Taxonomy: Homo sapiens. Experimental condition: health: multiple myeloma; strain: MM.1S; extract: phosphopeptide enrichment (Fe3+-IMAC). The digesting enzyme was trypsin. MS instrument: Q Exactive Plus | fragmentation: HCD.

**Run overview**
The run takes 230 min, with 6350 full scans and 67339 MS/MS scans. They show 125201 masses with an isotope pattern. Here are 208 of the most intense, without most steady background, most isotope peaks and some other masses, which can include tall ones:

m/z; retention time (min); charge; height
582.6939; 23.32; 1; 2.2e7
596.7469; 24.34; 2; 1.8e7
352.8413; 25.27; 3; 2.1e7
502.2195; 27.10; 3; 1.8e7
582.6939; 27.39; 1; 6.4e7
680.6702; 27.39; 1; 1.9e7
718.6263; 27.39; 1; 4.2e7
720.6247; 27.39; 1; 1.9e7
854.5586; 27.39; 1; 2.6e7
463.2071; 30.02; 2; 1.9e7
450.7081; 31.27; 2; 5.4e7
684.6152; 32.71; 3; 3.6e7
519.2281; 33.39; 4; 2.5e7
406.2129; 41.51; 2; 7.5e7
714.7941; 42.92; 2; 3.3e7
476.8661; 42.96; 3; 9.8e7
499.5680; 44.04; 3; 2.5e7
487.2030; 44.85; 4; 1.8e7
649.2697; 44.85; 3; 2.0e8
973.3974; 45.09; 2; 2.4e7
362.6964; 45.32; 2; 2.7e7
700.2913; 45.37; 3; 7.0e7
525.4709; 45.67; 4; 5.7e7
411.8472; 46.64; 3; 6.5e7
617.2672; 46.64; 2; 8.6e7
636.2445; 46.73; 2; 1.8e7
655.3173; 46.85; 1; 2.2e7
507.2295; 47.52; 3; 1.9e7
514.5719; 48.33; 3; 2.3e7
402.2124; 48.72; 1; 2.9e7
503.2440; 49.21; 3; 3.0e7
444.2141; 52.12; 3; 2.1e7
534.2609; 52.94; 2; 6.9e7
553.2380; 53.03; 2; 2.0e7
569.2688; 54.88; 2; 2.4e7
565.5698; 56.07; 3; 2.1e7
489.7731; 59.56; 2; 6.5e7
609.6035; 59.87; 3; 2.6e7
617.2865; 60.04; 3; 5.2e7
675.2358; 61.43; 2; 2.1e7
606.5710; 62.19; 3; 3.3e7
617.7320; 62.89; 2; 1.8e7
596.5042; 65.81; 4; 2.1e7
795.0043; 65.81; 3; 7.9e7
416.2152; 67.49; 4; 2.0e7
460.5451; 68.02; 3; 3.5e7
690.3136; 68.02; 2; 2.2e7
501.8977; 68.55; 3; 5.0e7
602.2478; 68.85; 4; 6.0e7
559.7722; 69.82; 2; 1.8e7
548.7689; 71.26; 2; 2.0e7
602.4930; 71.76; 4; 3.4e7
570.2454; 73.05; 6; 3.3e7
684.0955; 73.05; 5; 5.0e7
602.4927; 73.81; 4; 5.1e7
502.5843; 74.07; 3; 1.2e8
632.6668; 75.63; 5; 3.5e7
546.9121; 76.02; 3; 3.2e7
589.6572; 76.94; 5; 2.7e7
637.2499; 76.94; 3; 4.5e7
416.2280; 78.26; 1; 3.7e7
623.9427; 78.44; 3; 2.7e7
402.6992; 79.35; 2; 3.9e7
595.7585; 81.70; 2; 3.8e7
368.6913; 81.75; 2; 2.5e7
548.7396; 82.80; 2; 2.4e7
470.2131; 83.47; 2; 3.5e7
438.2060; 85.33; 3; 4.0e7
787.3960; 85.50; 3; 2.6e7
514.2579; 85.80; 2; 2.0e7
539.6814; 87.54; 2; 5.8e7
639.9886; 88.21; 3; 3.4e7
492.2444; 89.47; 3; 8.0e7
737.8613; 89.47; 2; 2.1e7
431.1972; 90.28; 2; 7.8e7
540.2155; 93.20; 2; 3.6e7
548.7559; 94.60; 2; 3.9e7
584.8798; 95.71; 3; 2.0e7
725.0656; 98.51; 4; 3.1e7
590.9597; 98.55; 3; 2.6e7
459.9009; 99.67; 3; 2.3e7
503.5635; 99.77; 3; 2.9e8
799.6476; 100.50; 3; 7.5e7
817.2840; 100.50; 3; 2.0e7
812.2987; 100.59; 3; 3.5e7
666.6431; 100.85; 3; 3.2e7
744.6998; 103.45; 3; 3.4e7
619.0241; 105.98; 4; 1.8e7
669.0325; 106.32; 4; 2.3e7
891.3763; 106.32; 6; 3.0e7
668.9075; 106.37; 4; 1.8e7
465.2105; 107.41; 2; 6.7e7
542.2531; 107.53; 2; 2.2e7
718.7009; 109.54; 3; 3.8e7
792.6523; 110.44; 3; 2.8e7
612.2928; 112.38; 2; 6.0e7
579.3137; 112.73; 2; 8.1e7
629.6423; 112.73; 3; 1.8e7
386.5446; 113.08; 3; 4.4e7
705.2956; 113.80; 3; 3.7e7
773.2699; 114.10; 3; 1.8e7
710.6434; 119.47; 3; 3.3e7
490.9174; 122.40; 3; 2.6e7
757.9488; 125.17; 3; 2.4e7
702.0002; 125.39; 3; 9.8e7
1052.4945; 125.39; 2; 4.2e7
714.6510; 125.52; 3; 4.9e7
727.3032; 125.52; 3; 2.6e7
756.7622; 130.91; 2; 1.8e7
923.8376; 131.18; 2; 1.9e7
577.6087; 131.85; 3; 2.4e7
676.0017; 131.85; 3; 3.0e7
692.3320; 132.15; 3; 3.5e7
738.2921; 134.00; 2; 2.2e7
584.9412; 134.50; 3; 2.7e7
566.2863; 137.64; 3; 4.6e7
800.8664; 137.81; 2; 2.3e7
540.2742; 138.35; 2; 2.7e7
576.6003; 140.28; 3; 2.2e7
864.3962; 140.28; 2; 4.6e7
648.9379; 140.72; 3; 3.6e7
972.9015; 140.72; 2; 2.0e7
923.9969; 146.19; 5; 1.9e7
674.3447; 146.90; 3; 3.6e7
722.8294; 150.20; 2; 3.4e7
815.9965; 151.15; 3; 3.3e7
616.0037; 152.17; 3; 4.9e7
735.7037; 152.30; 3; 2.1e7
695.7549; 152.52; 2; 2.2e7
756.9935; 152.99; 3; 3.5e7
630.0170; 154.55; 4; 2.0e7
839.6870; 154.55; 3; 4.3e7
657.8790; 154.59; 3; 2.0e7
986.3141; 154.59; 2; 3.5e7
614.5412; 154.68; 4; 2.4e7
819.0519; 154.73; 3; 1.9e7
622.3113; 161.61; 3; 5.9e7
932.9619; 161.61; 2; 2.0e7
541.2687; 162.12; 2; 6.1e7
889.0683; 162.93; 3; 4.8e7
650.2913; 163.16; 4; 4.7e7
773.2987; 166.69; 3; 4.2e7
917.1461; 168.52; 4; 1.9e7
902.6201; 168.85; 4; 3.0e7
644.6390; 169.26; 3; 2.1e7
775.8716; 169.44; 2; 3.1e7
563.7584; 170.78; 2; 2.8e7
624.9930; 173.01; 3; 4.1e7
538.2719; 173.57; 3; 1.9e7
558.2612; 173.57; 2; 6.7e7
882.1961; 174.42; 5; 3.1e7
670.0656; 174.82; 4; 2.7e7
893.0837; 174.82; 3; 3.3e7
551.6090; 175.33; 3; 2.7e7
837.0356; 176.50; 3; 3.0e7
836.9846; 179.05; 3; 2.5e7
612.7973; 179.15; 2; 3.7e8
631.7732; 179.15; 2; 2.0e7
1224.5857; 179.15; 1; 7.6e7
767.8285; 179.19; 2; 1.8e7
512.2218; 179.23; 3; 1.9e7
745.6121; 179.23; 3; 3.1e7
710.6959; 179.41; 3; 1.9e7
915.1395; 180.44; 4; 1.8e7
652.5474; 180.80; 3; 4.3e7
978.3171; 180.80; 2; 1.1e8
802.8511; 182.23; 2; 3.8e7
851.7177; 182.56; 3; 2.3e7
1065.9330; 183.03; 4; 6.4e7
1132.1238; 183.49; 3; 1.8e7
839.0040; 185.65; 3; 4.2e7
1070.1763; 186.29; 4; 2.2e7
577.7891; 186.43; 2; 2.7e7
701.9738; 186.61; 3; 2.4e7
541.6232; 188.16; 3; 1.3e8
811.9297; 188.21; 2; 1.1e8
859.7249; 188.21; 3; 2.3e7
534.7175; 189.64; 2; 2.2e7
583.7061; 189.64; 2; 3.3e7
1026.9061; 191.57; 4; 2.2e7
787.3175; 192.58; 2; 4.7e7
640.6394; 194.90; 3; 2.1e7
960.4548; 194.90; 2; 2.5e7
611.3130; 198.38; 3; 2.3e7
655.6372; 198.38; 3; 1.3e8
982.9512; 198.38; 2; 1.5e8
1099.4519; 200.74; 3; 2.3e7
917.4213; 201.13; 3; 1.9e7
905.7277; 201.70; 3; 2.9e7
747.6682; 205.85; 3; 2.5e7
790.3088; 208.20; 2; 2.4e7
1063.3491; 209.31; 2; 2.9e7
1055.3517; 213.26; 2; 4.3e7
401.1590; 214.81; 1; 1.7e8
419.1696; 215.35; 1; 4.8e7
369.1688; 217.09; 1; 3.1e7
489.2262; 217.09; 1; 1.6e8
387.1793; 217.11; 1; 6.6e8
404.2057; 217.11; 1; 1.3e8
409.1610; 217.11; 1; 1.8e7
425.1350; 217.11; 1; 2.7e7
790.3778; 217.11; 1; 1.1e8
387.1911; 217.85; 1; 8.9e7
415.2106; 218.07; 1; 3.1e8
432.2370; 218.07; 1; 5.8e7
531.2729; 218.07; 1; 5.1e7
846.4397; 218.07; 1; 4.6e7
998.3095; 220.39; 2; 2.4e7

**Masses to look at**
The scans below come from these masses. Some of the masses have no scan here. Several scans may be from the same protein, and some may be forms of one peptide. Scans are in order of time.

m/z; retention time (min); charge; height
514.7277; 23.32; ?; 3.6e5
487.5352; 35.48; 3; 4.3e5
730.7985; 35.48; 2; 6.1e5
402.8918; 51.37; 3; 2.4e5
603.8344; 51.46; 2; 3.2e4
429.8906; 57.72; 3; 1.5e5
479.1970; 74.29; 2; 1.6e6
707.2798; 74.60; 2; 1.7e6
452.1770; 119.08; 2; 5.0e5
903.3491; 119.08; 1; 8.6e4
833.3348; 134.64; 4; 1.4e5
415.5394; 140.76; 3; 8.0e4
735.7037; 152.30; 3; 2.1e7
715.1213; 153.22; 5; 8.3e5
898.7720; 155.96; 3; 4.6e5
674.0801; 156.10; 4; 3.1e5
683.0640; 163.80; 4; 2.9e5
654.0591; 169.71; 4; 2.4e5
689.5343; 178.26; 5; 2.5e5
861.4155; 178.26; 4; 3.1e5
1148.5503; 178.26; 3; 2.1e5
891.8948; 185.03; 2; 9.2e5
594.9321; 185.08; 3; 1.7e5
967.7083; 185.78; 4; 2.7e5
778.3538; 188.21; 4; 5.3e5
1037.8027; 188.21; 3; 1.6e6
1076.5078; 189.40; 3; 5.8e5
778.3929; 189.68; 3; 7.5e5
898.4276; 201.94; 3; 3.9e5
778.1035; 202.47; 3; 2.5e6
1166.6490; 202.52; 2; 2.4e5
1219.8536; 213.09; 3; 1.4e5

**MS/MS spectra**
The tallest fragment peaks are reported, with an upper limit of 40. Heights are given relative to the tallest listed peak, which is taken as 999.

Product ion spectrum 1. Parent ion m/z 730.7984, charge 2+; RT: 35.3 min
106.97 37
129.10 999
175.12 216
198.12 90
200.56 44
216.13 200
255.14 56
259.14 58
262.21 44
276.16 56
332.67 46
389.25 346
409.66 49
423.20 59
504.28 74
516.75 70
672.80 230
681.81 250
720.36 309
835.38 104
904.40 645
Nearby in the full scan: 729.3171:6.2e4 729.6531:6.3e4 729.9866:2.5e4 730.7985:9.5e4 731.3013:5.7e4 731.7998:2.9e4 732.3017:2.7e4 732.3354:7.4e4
Explained peaks:
ion	m/z
y1	175.12
y2	276.16
y3	389.25
y4	504.28
y6	720.36
y7	835.38
y2-NH3	259.14
y8-H3PO4	904.40
y9-H3PO4²⁺	516.75
p-H3PO4²⁺	681.81
internal-SK-H2O	198.12
internal-SK	216.13
First choice: EGGSKS[+79.9663]DSEDITR
Match confidence: very high

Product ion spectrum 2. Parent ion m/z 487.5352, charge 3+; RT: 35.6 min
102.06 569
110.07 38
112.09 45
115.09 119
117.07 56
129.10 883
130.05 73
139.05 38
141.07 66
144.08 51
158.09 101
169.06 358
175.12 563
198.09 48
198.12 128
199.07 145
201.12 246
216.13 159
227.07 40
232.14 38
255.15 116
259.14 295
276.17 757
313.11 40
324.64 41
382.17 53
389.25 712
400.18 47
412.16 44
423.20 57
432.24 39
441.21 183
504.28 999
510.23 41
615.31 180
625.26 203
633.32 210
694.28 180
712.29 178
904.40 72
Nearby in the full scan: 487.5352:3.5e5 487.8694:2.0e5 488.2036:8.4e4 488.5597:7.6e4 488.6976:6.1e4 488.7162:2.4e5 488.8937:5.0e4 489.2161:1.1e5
Explained peaks:
ion	m/z
y1	175.12
y2	276.17
y3	389.25
y4	504.28
y5	633.32
y1-NH3	158.09
y2-NH3	259.14
y5-H2O	615.31
y8-H3PO4	904.40
b2-H2O	169.06
b4-H2O	313.11
b5-H2O	441.21
a1	102.06
internal-SK-H2O	198.12
internal-SK	216.13
Imm-R-NH3	112.09
First choice: EGGSKS[+79.9663]DSEDITR
Match confidence: low
Other candidates: EGGS[+79.9663]KSDSEDITR (very low); EGGSKSDS[+79.9663]EDITR (very low)

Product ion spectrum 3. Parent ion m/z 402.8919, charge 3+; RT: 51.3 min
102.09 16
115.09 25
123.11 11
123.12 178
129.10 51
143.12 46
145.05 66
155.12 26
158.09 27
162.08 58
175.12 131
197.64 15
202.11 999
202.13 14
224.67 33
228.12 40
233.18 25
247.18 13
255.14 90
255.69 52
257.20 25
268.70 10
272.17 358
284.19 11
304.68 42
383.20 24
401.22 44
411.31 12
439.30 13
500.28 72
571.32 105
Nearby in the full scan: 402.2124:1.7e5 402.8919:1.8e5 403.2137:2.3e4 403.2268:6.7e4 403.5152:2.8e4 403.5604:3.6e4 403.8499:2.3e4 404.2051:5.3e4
Explained peaks:
ion	m/z
y1	175.12
y2	272.17
y3	401.22
y4	500.28
y5	571.32
b2	257.20
b2²⁺	129.10
y1-NH3	158.09
y2-NH3	255.14
y3-H2O	383.20
b4-H3PO4	439.30
First choice: KKS[+79.9663]IVAVEPR
Match confidence: very high

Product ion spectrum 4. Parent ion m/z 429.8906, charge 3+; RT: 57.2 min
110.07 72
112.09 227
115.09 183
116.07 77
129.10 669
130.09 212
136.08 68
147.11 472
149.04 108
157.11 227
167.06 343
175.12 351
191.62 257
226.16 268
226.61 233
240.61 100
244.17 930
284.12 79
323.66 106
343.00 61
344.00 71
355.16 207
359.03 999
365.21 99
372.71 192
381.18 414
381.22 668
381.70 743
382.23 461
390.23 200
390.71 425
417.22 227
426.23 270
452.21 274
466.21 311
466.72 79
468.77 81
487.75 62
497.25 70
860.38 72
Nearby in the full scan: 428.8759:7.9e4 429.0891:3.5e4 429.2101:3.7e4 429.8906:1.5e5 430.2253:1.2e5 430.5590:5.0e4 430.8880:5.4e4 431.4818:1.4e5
Explained peaks:
ion	m/z
y1	147.11
y2	244.17
b2²⁺	157.11
b3²⁺	240.61
b7	860.38
b8²⁺	466.21
y1-H2O	129.10
y1-NH3	130.09
y2-H2O	226.16
b3-H3PO4	382.23
b3-H3PO4²⁺	191.62
b7-H3PO4²⁺	381.70
b8-H3PO4²⁺	417.22
a3	452.21
internal-PAD	284.12
internal-PADA	355.16
internal-PPAD	381.18
Imm-R-NH3	112.09
First choice: RRS[+79.9663]PPADAIPK
Match confidence: very high

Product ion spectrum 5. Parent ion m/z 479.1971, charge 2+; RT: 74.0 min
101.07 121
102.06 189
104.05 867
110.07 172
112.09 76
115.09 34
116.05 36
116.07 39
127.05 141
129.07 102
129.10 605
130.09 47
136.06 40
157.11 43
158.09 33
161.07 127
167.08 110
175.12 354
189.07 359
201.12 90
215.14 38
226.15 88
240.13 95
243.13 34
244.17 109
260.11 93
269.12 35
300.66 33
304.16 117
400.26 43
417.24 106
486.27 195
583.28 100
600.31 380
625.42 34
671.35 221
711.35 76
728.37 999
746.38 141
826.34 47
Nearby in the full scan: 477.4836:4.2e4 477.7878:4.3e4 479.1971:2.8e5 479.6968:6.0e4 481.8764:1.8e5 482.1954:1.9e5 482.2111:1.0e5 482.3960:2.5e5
Explained peaks:
ion	m/z
y1	175.12
y2	304.16
y3	417.24
y7	826.34
b2	189.07
b3	260.11
y1-H2O	157.11
y1-NH3	158.09
y4-H3PO4	486.27
y5-H3PO4	600.31
y5-H3PO4²⁺	300.66
y6-H3PO4	671.35
y7-H3PO4	728.37
a2	161.07
internal-GA-CO	101.07
internal-GA	129.07
internal-LE-CO	215.14
internal-LE	243.13
Imm-E	102.06
Imm-M	104.05
Imm-R-NH3	112.09
First choice: MGANS[+79.9663]LER
Match confidence: very high

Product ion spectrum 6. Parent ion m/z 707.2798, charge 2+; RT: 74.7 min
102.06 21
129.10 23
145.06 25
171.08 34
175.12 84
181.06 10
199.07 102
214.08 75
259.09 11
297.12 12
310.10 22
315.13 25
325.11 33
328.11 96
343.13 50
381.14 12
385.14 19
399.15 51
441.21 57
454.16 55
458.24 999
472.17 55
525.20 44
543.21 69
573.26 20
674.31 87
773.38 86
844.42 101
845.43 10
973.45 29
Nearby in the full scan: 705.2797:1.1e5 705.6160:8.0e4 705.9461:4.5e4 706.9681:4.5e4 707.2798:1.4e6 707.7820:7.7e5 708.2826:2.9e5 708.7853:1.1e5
Explained peaks:
ion	m/z
y1	175.12
y4	458.24
y5	573.26
y6	674.31
y7	773.38
y8	844.42
y9	973.45
b2	145.06
y4-NH3	441.21
b3-H3PO4	214.08
b4-H3PO4	343.13
b5-H3PO4	472.17
b6-H3PO4	543.21
internal-EE	259.09
internal-DPGE	399.15
Imm-E	102.06
First choice: SGS[+79.9663]EEAVTDPGER
Match confidence: high
Other candidates: S[+79.9663]GSEEAVTDPGER (very low)

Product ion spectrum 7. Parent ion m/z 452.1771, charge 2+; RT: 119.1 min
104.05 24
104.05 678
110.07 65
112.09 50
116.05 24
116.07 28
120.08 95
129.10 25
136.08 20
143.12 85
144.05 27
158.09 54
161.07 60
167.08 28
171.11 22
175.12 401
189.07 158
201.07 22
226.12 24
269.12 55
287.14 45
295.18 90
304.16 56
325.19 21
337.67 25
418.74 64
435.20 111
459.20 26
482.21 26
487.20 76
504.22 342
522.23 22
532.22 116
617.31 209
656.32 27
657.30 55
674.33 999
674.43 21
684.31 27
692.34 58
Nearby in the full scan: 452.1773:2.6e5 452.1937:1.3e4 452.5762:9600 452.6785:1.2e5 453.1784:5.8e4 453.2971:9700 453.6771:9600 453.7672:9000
Explained peaks:
ion	m/z
y1	175.12
y2	304.16
y3	435.20
b2	189.07
y1-NH3	158.09
y2-NH3	287.14
y4-H3PO4	504.22
y5-H3PO4	617.31
y6-H3PO4	674.33
y6-H3PO4²⁺	337.67
a2	161.07
internal-GL-CO	143.12
internal-GL	171.11
Imm-M	104.05
Imm-R-NH3	112.09
First choice: MGLS[+79.9663]MER
Match confidence: very high

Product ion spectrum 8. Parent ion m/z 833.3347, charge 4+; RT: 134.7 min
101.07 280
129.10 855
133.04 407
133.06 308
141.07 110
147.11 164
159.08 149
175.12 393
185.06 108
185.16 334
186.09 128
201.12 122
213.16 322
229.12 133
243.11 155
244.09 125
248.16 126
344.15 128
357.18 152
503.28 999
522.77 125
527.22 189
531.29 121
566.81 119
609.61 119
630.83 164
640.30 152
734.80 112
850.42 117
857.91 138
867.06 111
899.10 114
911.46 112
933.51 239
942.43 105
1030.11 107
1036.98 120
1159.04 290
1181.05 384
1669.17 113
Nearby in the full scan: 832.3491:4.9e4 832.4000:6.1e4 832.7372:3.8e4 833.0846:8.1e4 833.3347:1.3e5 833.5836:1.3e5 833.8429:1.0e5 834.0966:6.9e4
Explained peaks:
ion	m/z
y1	147.11
y2	248.16
y5	503.28
y9	933.51
y10²⁺	531.29
y11²⁺	566.81
y13²⁺	630.83
b2	159.08
y1-H2O	129.10
y10-NH3²⁺	522.77
b2-H2O	141.07
b7-H3PO4	527.22
b8-H3PO4	640.30
internal-GGQ	243.11
internal-DLD	344.15
internal-LQD	357.18
Imm-Q	101.07
Imm-C(cam)	133.04
First choice: GTGS[+79.9663]GGQLQDLDC[+57.0215]S[+79.9663]SSDDEGAAQNSTKPSATK isolated at M+1
Match confidence: very low
Other candidates: GTGS[+79.9663]GGQLQDLDC[+57.0215]SSS[+79.9663]DDEGAAQNSTKPSATK isolated at M+1 (very low); GTGS[+79.9663]GGQLQDLDC[+57.0215]SS[+79.9663]SDDEGAAQNSTKPSATK isolated at M+1 (very low)

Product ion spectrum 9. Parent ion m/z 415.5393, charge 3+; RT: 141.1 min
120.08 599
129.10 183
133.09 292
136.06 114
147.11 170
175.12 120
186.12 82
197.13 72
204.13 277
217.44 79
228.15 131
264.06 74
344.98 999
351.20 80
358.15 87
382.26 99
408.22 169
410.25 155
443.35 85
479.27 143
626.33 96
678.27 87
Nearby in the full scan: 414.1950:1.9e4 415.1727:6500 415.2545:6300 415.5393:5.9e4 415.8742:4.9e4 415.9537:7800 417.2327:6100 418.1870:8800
Explained peaks:
ion	m/z
y1	147.11
y2	204.13
y3	351.20
y4	408.22
b2	228.15
y1-H2O	129.10
y2-H2O	186.12
b4-H3PO4	410.25
b6-H3PO4	626.33
Imm-F	120.08
First choice: RAS[+79.9663]LSEIGFGK
Match confidence: moderate
Other candidates: RASLS[+79.9663]EIGFGK (very low)

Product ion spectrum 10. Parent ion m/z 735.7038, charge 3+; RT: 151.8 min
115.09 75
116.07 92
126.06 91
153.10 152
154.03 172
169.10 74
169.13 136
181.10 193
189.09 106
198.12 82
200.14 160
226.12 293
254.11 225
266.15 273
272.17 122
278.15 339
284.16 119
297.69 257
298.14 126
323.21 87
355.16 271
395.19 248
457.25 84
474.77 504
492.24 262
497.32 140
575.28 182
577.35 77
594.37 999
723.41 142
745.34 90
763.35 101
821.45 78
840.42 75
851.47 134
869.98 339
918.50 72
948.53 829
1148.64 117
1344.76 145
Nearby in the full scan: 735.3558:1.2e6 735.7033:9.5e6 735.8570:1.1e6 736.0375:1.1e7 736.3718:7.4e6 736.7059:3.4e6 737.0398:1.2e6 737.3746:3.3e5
Explained peaks: none made
First choice: unknown

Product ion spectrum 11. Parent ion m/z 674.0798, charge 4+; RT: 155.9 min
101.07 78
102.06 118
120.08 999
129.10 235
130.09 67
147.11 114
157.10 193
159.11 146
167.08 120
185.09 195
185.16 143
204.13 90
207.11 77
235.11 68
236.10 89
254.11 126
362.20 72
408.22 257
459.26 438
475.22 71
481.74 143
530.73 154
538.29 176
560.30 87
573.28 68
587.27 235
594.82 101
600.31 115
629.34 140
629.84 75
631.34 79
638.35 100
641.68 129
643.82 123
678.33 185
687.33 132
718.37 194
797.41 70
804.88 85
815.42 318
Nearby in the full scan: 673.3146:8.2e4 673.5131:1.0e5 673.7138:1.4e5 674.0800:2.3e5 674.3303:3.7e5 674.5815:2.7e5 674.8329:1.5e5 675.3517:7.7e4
Explained peaks:
ion	m/z
y1	147.11
y3	362.20
y4	459.26
y5	560.30
y6	631.34
y7	718.37
y8	815.42
y8²⁺	408.22
b9²⁺	530.73
b10²⁺	587.27
b11²⁺	643.82
b12²⁺	687.33
y1-H2O	129.10
y1-NH3	130.09
y8-H2O	797.41
b6-H3PO4	600.31
b9-H3PO4²⁺	481.74
b10-H3PO4²⁺	538.29
b11-H3PO4²⁺	594.82
b12-H3PO4²⁺	638.35
b12-H2O²⁺	678.33
a2	159.11
internal-SP-CO	157.10
internal-SP-H2O	167.08
internal-SP	185.09
internal-SF-CO	207.11
internal-SF	235.11
Imm-Q	101.07
Imm-F	120.08
First choice: SVSTRS[+79.9663]PHQLLSPSSFSPSATPSQK
Match confidence: low
Other candidates: SVS[+79.9663]TRSPHQLLSPSSFSPSATPSQK (very low); S[+79.9663]VSTRSPHQLLSPSSFSPSATPSQK (very low); SVST[+79.9663]RSPHQLLSPSSFSPSATPSQK (very low)

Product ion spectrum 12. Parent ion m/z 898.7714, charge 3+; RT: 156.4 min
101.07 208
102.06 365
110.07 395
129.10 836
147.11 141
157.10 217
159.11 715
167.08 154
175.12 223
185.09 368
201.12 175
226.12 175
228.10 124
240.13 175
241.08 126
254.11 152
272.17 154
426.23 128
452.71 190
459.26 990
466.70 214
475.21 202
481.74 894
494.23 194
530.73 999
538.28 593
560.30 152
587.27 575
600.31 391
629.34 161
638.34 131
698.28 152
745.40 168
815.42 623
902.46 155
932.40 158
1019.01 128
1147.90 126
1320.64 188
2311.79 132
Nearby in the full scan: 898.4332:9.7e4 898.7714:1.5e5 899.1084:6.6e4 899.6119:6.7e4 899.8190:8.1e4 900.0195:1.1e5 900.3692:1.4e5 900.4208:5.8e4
Explained peaks:
ion	m/z
y1	147.11
y4	459.26
y5	560.30
y8	815.42
y9	902.46
y13	1320.64
b6	698.28
b8	932.40
b8²⁺	466.70
b9²⁺	530.73
b10²⁺	587.27
y1-H2O	129.10
b6-H3PO4	600.31
b9-H3PO4²⁺	481.74
b10-H3PO4²⁺	538.28
b12-H3PO4²⁺	638.34
internal-SP-CO	157.10
internal-SP-H2O	167.08
internal-SP	185.09
internal-LS	201.12
Imm-Q	101.07
Imm-H	110.07
First choice: S[+79.9663]VSTRSPHQLLSPSSFSPSATPSQK isolated at M+1
Match confidence: moderate
Other candidates: SVSTRS[+79.9663]PHQLLSPSSFSPSATPSQK isolated at M+1 (very low); SVS[+79.9663]TRSPHQLLSPSSFSPSATPSQK isolated at M+1 (very low)

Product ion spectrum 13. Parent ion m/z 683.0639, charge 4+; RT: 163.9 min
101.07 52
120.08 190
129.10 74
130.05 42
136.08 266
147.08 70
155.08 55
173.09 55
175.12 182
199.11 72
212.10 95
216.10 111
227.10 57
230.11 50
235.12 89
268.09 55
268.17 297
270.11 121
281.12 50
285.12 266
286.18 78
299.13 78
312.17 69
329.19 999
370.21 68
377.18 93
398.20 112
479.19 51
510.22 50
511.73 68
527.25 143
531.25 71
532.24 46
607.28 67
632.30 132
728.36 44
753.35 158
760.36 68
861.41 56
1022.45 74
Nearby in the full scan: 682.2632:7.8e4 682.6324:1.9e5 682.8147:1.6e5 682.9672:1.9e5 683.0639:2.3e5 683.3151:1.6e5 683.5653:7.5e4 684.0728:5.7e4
Explained peaks:
ion	m/z
y1	147.08
y6	753.35
y6²⁺	377.18
y9	1022.45
y9²⁺	511.73
b2	173.09
b3	286.18
y1-NH3	130.05
b2-H2O	155.08
b3-H2O	268.17
internal-PGD	270.11
internal-DPHE	479.19
internal-PHEDK	607.28
Imm-Q	101.07
Imm-F	120.08
First choice: ATLLPEAGRS[+79.9663]PEEAGFPGDPHEDKQ isolated at M+1
Match confidence: low

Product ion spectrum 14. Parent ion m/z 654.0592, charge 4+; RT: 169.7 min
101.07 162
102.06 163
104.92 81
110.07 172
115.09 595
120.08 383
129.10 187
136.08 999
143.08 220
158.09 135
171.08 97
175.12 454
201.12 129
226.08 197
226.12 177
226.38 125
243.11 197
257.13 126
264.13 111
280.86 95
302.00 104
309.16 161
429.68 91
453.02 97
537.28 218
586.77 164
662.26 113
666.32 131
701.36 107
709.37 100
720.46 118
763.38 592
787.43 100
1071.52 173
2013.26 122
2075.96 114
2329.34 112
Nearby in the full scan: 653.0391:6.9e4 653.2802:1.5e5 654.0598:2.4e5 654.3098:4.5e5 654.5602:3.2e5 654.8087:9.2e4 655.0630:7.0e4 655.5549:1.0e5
Explained peaks:
ion	m/z
y1	175.12
y4	537.28
y5	666.32
y6	763.38
b2	143.08
b3	257.13
y1-NH3	158.09
y9-H3PO4	1071.52
a2	115.09
internal-PQ	226.12
internal-NQ	243.11
Imm-Q	101.07
Imm-E	102.06
Imm-H	110.07
Imm-F	120.08
First choice: AANQVEETLHTHLPQT[+79.9663]PETNFR
Match confidence: high

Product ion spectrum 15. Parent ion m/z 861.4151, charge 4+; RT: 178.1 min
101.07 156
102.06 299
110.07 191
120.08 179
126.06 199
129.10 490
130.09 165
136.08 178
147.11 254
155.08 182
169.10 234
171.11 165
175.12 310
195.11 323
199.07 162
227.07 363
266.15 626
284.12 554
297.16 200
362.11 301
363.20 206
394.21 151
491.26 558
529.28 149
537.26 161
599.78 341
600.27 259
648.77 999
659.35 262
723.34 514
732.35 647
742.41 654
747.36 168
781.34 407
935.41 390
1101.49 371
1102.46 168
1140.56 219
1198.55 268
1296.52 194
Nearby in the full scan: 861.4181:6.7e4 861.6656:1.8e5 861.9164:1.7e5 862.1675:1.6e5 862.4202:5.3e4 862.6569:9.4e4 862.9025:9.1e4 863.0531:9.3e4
Explained peaks:
ion	m/z
y1	175.12
y5	537.26
y6	723.34
y8	935.41
y11	1296.52
y11²⁺	648.77
y14²⁺	781.34
b8	742.41
y10-H3PO4	1101.49
y11-H3PO4	1198.55
y11-H3PO4²⁺	599.78
y14-H3PO4²⁺	732.35
internal-PG	155.08
internal-PA	169.10
internal-AV	171.11
internal-PP	195.11
internal-PPA	266.15
internal-PGE	284.12
internal-PAQ	297.16
internal-PPS[+79.9663]	362.11
internal-PPPA	363.20
internal-PPAQ	394.21
internal-PPPAQ	491.26
Imm-Q	101.07
Imm-E	102.06
First choice: SKEAAVGVPPPAQPAPGEPTPPAPPS[+79.9663]PDWTSSSR
Match confidence: low

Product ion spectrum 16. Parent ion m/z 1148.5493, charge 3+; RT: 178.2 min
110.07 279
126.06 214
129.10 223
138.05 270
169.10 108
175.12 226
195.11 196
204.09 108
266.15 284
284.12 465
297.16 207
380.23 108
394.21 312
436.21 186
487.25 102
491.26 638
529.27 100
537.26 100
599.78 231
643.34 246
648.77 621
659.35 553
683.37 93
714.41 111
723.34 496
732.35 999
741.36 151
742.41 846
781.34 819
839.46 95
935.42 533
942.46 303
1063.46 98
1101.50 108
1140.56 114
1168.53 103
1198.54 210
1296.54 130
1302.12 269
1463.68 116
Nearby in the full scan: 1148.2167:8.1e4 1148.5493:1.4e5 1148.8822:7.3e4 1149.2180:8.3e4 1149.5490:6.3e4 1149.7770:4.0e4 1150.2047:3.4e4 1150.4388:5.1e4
Explained peaks:
ion	m/z
y1	175.12
y4	436.21
y5	537.26
y6	723.34
y8	935.42
y11	1296.54
y11²⁺	648.77
y14²⁺	781.34
b5	487.25
b7	643.34
b8	742.41
b9	839.46
y10-H3PO4	1101.50
y11-H3PO4	1198.54
y11-H3PO4²⁺	599.78
y14-H3PO4	1463.68
y14-H3PO4²⁺	732.35
y26-H3PO4²⁺	1302.12
a8	714.41
internal-PA	169.10
internal-PP	195.11
internal-PPA	266.15
internal-PGE	284.12
internal-PAQ	297.16
internal-PPAQ	394.21
internal-PPPAQ	491.26
First choice: SKEAAVGVPPPAQPAPGEPTPPAPPS[+79.9663]PDWTSSSR isolated at M+1
Match confidence: high

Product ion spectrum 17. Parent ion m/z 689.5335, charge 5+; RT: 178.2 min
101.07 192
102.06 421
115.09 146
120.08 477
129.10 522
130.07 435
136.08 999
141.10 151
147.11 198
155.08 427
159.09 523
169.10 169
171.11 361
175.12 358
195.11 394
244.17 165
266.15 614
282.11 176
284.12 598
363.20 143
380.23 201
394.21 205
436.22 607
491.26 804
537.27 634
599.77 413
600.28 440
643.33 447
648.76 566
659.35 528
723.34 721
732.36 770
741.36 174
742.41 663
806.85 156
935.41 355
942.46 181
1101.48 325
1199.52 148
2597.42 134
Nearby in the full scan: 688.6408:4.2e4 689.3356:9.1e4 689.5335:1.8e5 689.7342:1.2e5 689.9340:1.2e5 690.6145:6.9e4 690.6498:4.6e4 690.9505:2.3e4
Explained peaks:
ion	m/z
y1	175.12
y4	436.22
y5	537.27
y6	723.34
y8	935.41
y11²⁺	648.76
b7	643.33
b8	742.41
y10-H3PO4	1101.48
y11-H3PO4²⁺	599.77
y14-H3PO4²⁺	732.36
internal-PA-CO	141.10
internal-PG	155.08
internal-PA	169.10
internal-AV	171.11
internal-PP	195.11
internal-PPA	266.15
internal-PGE	284.12
internal-PPPA	363.20
internal-PPAQ	394.21
internal-PPPAQ	491.26
Imm-Q	101.07
Imm-E	102.06
Imm-W	159.09
y11-H3PO4²⁺+i	600.28
First choice: SKEAAVGVPPPAQPAPGEPTPPAPPS[+79.9663]PDWTSSSR isolated at M+1
Match confidence: high

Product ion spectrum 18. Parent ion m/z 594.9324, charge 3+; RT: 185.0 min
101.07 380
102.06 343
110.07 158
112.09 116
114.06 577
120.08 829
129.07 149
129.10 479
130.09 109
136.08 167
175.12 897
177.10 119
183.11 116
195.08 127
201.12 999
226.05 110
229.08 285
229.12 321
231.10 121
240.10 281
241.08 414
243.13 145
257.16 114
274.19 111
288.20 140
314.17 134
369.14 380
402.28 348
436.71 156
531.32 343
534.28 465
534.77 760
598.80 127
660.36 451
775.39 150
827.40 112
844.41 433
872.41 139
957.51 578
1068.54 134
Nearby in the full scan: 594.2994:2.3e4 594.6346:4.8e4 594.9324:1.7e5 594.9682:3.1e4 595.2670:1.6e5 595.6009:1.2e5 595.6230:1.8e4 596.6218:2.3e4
Explained peaks:
ion	m/z
y1	175.12
y2	274.19
y3	402.28
y4	531.32
y5	660.36
y6	775.39
b1	114.06
b2	229.08
y2-NH3	257.16
y7-H3PO4	844.41
y8-H3PO4	957.51
a3	314.17
Imm-Q	101.07
Imm-E	102.06
Imm-R-NH3	112.09
First choice: [+42.0106]-ADLEEQLS[+79.9663]DEEKVR
Match confidence: very high

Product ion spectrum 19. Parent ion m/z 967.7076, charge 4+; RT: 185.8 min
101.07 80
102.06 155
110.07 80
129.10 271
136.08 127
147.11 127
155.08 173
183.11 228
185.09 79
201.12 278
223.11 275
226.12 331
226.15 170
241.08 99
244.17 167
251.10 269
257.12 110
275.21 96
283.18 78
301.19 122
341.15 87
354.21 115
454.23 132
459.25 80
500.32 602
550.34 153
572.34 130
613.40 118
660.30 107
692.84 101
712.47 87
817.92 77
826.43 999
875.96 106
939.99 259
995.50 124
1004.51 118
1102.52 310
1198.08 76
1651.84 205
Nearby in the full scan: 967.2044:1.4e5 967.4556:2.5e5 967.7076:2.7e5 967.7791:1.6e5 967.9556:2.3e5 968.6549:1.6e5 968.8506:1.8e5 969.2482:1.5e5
Explained peaks:
ion	m/z
y1	147.11
y2	244.17
y3	301.19
y5	459.25
y6	572.34
y11	1102.52
y14²⁺	692.84
y17	1651.84
y17²⁺	826.43
y18²⁺	875.96
y20²⁺	939.99
b2	251.10
y1-H2O	129.10
y2-H2O	226.15
y3-H2O	283.18
y17-NH3²⁺	817.92
y21-NH3²⁺	995.50
a2	223.11
internal-PG	155.08
internal-LS-H2O	183.11
internal-PS	185.09
internal-LS	201.12
internal-PAG	226.12
internal-QQ	257.12
internal-PAGLD	454.23
internal-PGLGPK	550.34
Imm-Q	101.07
Imm-Y	136.08
First choice: SYLSSSAPSSS[+79.9663]PAGLDGSQQGAVPGLGPKPGC[+57.0215]TDLGTGPK isolated at M+2
Match confidence: very low
Other candidates: SYLSS[+79.9663]SAPSSSPAGLDGSQQGAVPGLGPKPGC[+57.0215]TDLGTGPK isolated at M+2 (very low); SYLS[+79.9663]SSAPSSSPAGLDGSQQGAVPGLGPKPGC[+57.0215]TDLGTGPK isolated at M+2 (very low); SYLSSSAPS[+79.9663]SSPAGLDGSQQGAVPGLGPKPGC[+57.0215]TDLGTGPK isolated at M+2 (very low)

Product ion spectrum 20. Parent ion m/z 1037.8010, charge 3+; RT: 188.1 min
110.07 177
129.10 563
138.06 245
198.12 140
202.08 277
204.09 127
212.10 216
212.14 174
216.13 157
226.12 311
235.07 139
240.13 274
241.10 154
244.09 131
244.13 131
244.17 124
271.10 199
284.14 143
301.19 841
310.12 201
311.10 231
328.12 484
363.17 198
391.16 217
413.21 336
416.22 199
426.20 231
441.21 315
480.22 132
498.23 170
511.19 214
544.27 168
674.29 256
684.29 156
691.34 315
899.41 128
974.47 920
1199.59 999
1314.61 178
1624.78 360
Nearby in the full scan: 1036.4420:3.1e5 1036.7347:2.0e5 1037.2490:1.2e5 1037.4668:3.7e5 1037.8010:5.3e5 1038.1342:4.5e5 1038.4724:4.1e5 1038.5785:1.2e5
Explained peaks:
ion	m/z
y2	244.17
y3	301.19
y4	416.22
y5	544.27
y6	691.34
y8	974.47
y10	1199.59
y11	1314.61
y14	1624.78
b2	202.08
y1-H2O	129.10
b3-H3PO4	271.10
b4-H3PO4	328.12
b5-H3PO4	441.21
b6-H3PO4	498.23
b8-H3PO4	684.29
internal-PQ-CO	198.12
internal-PN	212.10
internal-SK	216.13
internal-PQ	226.12
internal-M[+15.9949]S	235.07
internal-QD	244.09
internal-VSG	244.13
internal-PW	284.14
internal-M[+15.9949]SK	363.17
internal-FQD	391.16
internal-PNVD	426.20
internal-PWFQD	674.29
First choice: SNS[+79.9663]GLGGEVSGVM[+15.9949]SKPNVDPQPWFQDGPK isolated at M+1
Match confidence: moderate
Other candidates: SNSGLGGEVS[+79.9663]GVM[+15.9949]SKPNVDPQPWFQDGPK isolated at M+1 (very low); SNSGLGGEVSGVM[+15.9949]S[+79.9663]KPNVDPQPWFQDGPK isolated at M+1 (very low)

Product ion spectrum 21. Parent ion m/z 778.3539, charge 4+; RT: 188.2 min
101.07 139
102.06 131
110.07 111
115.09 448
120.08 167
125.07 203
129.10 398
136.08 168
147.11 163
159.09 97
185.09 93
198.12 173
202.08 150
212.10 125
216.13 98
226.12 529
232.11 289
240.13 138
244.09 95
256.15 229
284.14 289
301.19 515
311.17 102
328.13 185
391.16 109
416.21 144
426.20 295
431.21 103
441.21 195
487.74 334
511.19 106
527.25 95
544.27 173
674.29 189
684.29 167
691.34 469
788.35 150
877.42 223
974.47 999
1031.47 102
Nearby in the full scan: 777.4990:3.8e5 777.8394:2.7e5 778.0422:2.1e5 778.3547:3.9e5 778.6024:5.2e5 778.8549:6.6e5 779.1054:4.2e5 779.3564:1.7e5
Explained peaks:
ion	m/z
y1	147.11
y3	301.19
y4	416.21
y5	544.27
y6	691.34
y7	877.42
y8	974.47
y8²⁺	487.74
b2	202.08
y1-H2O	129.10
y5-NH3	527.25
b4-H3PO4	328.13
b5-H3PO4	441.21
b8-H3PO4	684.29
internal-PQ-CO	198.12
internal-PN	212.10
internal-SK	216.13
internal-PQ	226.12
internal-QD	244.09
internal-PW-CO	256.15
internal-PW	284.14
internal-PNV	311.17
internal-FQD	391.16
internal-PNVD	426.20
internal-PWF	431.21
internal-PWFQD	674.29
Imm-Q	101.07
Imm-E	102.06
Imm-F	120.08
Imm-W	159.09
First choice: SNS[+79.9663]GLGGEVSGVM[+15.9949]SKPNVDPQPWFQDGPK
Match confidence: low
Other candidates: SNSGLGGEVSGVM[+15.9949]S[+79.9663]KPNVDPQPWFQDGPK (very low); SNSGLGGEVS[+79.9663]GVM[+15.9949]SKPNVDPQPWFQDGPK (very low); S[+79.9663]NSGLGGEVSGVM[+15.9949]SKPNVDPQPWFQDGPK (very low)

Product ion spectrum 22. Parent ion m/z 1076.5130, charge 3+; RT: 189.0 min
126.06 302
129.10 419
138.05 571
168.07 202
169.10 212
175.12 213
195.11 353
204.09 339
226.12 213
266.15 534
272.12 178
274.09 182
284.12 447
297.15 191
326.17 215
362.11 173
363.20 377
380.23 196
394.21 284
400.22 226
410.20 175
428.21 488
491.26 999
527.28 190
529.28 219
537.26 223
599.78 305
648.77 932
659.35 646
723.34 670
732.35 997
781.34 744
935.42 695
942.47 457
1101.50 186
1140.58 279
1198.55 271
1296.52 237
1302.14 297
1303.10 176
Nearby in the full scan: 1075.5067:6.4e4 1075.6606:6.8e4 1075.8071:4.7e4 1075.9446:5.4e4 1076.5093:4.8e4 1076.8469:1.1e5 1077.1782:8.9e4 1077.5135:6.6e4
Explained peaks:
ion	m/z
y1	175.12
y5	537.26
y6	723.34
y8	935.42
y11	1296.52
y11²⁺	648.77
y14²⁺	781.34
b3	272.12
b5	428.21
b6	527.28
y10-H3PO4	1101.50
y11-H3PO4	1198.55
y11-H3PO4²⁺	599.78
y14-H3PO4²⁺	732.35
y26-H3PO4²⁺	1302.14
b5-H2O	410.20
a5	400.22
internal-PA	169.10
internal-PP	195.11
internal-QP	226.12
internal-PPA	266.15
internal-PGE	284.12
internal-PAQ	297.15
internal-PPS[+79.9663]	362.11
internal-PPPA	363.20
internal-PPAQ	394.21
internal-PPPAQ	491.26
First choice: EAAVGVPPPAQPAPGEPTPPAPPS[+79.9663]PDWTSSSR
Match confidence: high

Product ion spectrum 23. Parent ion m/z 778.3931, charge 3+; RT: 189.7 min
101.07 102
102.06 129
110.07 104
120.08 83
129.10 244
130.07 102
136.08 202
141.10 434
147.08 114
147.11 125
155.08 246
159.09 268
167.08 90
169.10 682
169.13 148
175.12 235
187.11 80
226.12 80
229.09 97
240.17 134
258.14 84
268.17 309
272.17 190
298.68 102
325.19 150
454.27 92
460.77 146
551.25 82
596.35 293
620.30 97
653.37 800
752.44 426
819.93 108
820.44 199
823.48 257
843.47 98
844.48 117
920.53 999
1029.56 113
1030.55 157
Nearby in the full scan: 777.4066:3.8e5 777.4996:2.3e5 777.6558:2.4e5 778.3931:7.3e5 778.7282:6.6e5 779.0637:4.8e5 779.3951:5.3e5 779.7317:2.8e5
Explained peaks:
ion	m/z
y1	175.12
y2	272.17
y5	596.35
y5²⁺	298.68
y6	653.37
y7	752.44
y8	823.48
y9	920.53
y9²⁺	460.77
b2	187.11
b5	454.27
b2-H2O	169.10
internal-PG	155.08
internal-QP	226.12
internal-PGL	268.17
internal-PNL	325.19
Imm-Q	101.07
Imm-E	102.06
First choice: VSPGLPS[+79.9663]PNLENGAPAVGPVQPR
Match confidence: high

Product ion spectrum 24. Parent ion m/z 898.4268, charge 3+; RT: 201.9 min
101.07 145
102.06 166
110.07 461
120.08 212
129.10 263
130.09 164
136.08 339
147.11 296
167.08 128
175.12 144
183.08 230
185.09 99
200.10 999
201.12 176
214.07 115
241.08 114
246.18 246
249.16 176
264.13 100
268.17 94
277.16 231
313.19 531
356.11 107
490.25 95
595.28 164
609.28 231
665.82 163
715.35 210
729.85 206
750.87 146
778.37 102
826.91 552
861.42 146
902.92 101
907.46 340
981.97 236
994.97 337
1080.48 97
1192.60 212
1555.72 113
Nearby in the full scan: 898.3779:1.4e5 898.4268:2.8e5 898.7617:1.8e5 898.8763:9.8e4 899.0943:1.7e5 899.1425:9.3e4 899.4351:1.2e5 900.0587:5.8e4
Explained peaks:
ion	m/z
y1	175.12
y8	907.46
y11	1192.60
y13²⁺	729.85
y14²⁺	778.37
y15²⁺	826.91
b2	200.10
b3	313.19
y16-H3PO4²⁺	861.42
b2-NH3	183.08
internal-PS-H2O	167.08
internal-PS	185.09
internal-LS	201.12
internal-LY-CO	249.16
internal-LY	277.16
Imm-Q	101.07
Imm-E	102.06
Imm-H	110.07
Imm-F	120.08
Imm-Y	136.08
First choice: AQLYLPSTS[+79.9663]PPHEGLDGFAQELSR
Match confidence: moderate
Other candidates: AQLYLPS[+79.9663]TSPPHEGLDGFAQELSR (very low)

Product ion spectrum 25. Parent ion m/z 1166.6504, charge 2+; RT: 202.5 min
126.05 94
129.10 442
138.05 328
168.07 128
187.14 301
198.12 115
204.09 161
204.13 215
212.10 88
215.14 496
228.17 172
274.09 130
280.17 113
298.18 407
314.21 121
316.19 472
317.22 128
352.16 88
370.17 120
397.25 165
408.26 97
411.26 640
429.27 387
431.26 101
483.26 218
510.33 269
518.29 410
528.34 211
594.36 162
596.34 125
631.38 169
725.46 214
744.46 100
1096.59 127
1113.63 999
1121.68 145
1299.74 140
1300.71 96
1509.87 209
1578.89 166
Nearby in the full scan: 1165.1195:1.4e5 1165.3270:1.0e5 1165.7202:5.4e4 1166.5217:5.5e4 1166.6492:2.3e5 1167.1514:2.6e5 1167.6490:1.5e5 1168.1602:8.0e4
Explained peaks:
ion	m/z
y2	204.13
y3	317.22
y4	431.26
y5	518.29
y6	631.38
y7	744.46
y12	1113.63
y14	1299.74
y16	1509.87
b2	215.14
b3	316.19
b4	429.27
b5	528.34
y1-H2O	129.10
y12-NH3	1096.59
y17-H3PO4	1578.89
b3-H2O	298.18
b4-H2O	411.26
b5-H2O	510.33
b7-H3PO4	725.46
b11-H3PO4	1121.68
a2	187.14
internal-PGG	212.10
internal-VK	228.17
internal-TLV	314.21
internal-PGGSA	370.17
internal-PISV	397.25
internal-PGGSAL	483.26
First choice: TITLVKS[+79.9663]PISVPGGSALISNLGK
Match confidence: very high

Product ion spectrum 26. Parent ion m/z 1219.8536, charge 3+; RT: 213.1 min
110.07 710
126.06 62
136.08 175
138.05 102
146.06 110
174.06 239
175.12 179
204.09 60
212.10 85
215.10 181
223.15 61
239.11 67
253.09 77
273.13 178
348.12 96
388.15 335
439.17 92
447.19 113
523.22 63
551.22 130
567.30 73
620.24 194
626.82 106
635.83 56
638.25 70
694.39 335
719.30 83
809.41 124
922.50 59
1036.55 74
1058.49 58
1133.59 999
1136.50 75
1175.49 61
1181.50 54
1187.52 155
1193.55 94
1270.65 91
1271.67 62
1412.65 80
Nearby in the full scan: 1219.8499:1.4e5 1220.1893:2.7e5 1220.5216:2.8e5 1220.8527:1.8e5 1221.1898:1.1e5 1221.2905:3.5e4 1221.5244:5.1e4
Explained peaks:
ion	m/z
y1	175.12
y6	694.39
y7	809.41
y8	922.50
y9	1036.55
y10	1133.59
y10²⁺	567.30
y11	1270.65
y11²⁺	635.83
b1	174.06
b2	273.13
b3	388.15
b4	551.22
b5	638.25
b9	1175.49
y11-H2O²⁺	626.82
y20-H3PO4²⁺	1136.50
b5-H2O	620.24
b6-H2O	719.30
a1	146.06
a4	523.22
internal-PN	212.10
internal-VD	215.10
internal-TH	239.11
internal-DH	253.09
internal-WDH	439.17
Imm-H	110.07
Imm-Y	136.08
First choice: [+42.0106]-MVDYSVWDHIEVS[+79.9663]DDEDETHPNIDTASLFR
Match confidence: moderate
Other candidates: [+42.0106]-MVDYSVWDHIEVSDDEDET[+79.9663]HPNIDTASLFR (very low)

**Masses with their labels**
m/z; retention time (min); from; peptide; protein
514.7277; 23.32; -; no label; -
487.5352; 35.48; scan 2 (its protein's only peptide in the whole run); EGGSKS[+79.9663]DSEDITR (site uncertain); MEIS1 (rests on one peptide)
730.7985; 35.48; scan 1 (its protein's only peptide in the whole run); EGGSKS[+79.9663]DSEDITR; MEIS1 (rests on one peptide)
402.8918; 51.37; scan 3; KKS[+79.9663]IVAVEPR; ZMYM4
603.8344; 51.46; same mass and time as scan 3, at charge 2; KKS[+79.9663]IVAVEPR; ZMYM4
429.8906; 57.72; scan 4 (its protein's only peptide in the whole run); RRS[+79.9663]PPADAIPK; RCC1 (rests on one peptide)
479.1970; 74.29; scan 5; MGANS[+79.9663]LER; HNRNPM
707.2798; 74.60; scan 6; SGS[+79.9663]EEAVTDPGER (site uncertain); PIEZO1
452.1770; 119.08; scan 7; MGLS[+79.9663]MER; HNRNPM
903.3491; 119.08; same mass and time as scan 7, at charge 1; MGLS[+79.9663]MER; HNRNPM
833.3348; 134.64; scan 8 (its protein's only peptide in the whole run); GTGS[+79.9663]GGQLQDLDC[+57.0215]S[+79.9663]SSDDEGAAQNSTKPSATK isolated at M+1 (only a guess); SRPRA, if the peptide is right (rests on one peptide)
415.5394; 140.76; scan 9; RAS[+79.9663]LSEIGFGK (site uncertain); CDK17
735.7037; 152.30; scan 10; no label; -
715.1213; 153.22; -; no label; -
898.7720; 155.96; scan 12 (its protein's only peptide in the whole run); S[+79.9663]VSTRSPHQLLSPSSFSPSATPSQK isolated at M+1 (site uncertain); POLA2 (rests on one peptide)
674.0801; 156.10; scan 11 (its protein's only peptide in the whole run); SVSTRS[+79.9663]PHQLLSPSSFSPSATPSQK (site uncertain); POLA2 (rests on one peptide)
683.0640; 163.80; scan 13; ATLLPEAGRS[+79.9663]PEEAGFPGDPHEDKQ isolated at M+1 (uncertain); PRR15, if the peptide is right
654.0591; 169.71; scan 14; AANQVEETLHTHLPQT[+79.9663]PETNFR; ZMYM4
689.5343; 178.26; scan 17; SKEAAVGVPPPAQPAPGEPTPPAPPS[+79.9663]PDWTSSSR isolated at M+1; PRR15
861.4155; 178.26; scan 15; SKEAAVGVPPPAQPAPGEPTPPAPPS[+79.9663]PDWTSSSR (uncertain); PRR15, if the peptide is right
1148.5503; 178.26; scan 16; SKEAAVGVPPPAQPAPGEPTPPAPPS[+79.9663]PDWTSSSR isolated at M+1; PRR15
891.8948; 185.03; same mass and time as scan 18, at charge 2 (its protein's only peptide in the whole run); [+42.0106]-ADLEEQLS[+79.9663]DEEKVR; CAPZA2 (rests on one peptide)
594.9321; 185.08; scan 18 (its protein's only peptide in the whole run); [+42.0106]-ADLEEQLS[+79.9663]DEEKVR; CAPZA2 (rests on one peptide)
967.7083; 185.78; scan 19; SYLSSSAPSSS[+79.9663]PAGLDGSQQGAVPGLGPKPGC[+57.0215]TDLGTGPK isolated at M+2 (only a guess); LIMD1, if the peptide is right
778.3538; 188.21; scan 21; SNS[+79.9663]GLGGEVSGVM[+15.9949]SKPNVDPQPWFQDGPK (site uncertain); LIMD1
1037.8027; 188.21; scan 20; SNS[+79.9663]GLGGEVSGVM[+15.9949]SKPNVDPQPWFQDGPK isolated at M+1 (site uncertain); LIMD1
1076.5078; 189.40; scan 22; EAAVGVPPPAQPAPGEPTPPAPPS[+79.9663]PDWTSSSR; PRR15
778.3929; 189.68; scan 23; VSPGLPS[+79.9663]PNLENGAPAVGPVQPR; LIMD1
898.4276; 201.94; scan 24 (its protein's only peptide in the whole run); AQLYLPSTS[+79.9663]PPHEGLDGFAQELSR (site uncertain); CNTROB (rests on one peptide)
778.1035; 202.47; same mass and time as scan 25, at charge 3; TITLVKS[+79.9663]PISVPGGSALISNLGK; HCFC1
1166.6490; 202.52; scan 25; TITLVKS[+79.9663]PISVPGGSALISNLGK; HCFC1
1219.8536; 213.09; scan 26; [+42.0106]-MVDYSVWDHIEVS[+79.9663]DDEDETHPNIDTASLFR (site uncertain); CDC37

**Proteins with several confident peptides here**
- Scans 3 and 14: 2 peptides of Zinc finger MYM-type protein 4 (ZMYM4, Q5VZL5). These scans cover residues 202-223 and 1179-1188 of its 1548 residues.
- Scans 5 and 7: 2 peptides of Heterogeneous nuclear ribonucleoprotein M (HNRNPM, P52272). These scans cover residues 525-531 and 571-578 of its 730 residues.
- Scans 16, 17 and 22: 2 peptides of Proline-rich protein 15 (PRR15, Q8IV56). These scans cover residues 24-57 of its 129 residues. Scans 13 and 15 may belong here too.
- Scans 20, 21 and 23: 2 peptides of LIM domain-containing protein 1 (LIMD1, Q9UGP4). These scans cover residues 271-293 and 314-342 of its 676 residues. Scan 19 may belong here too.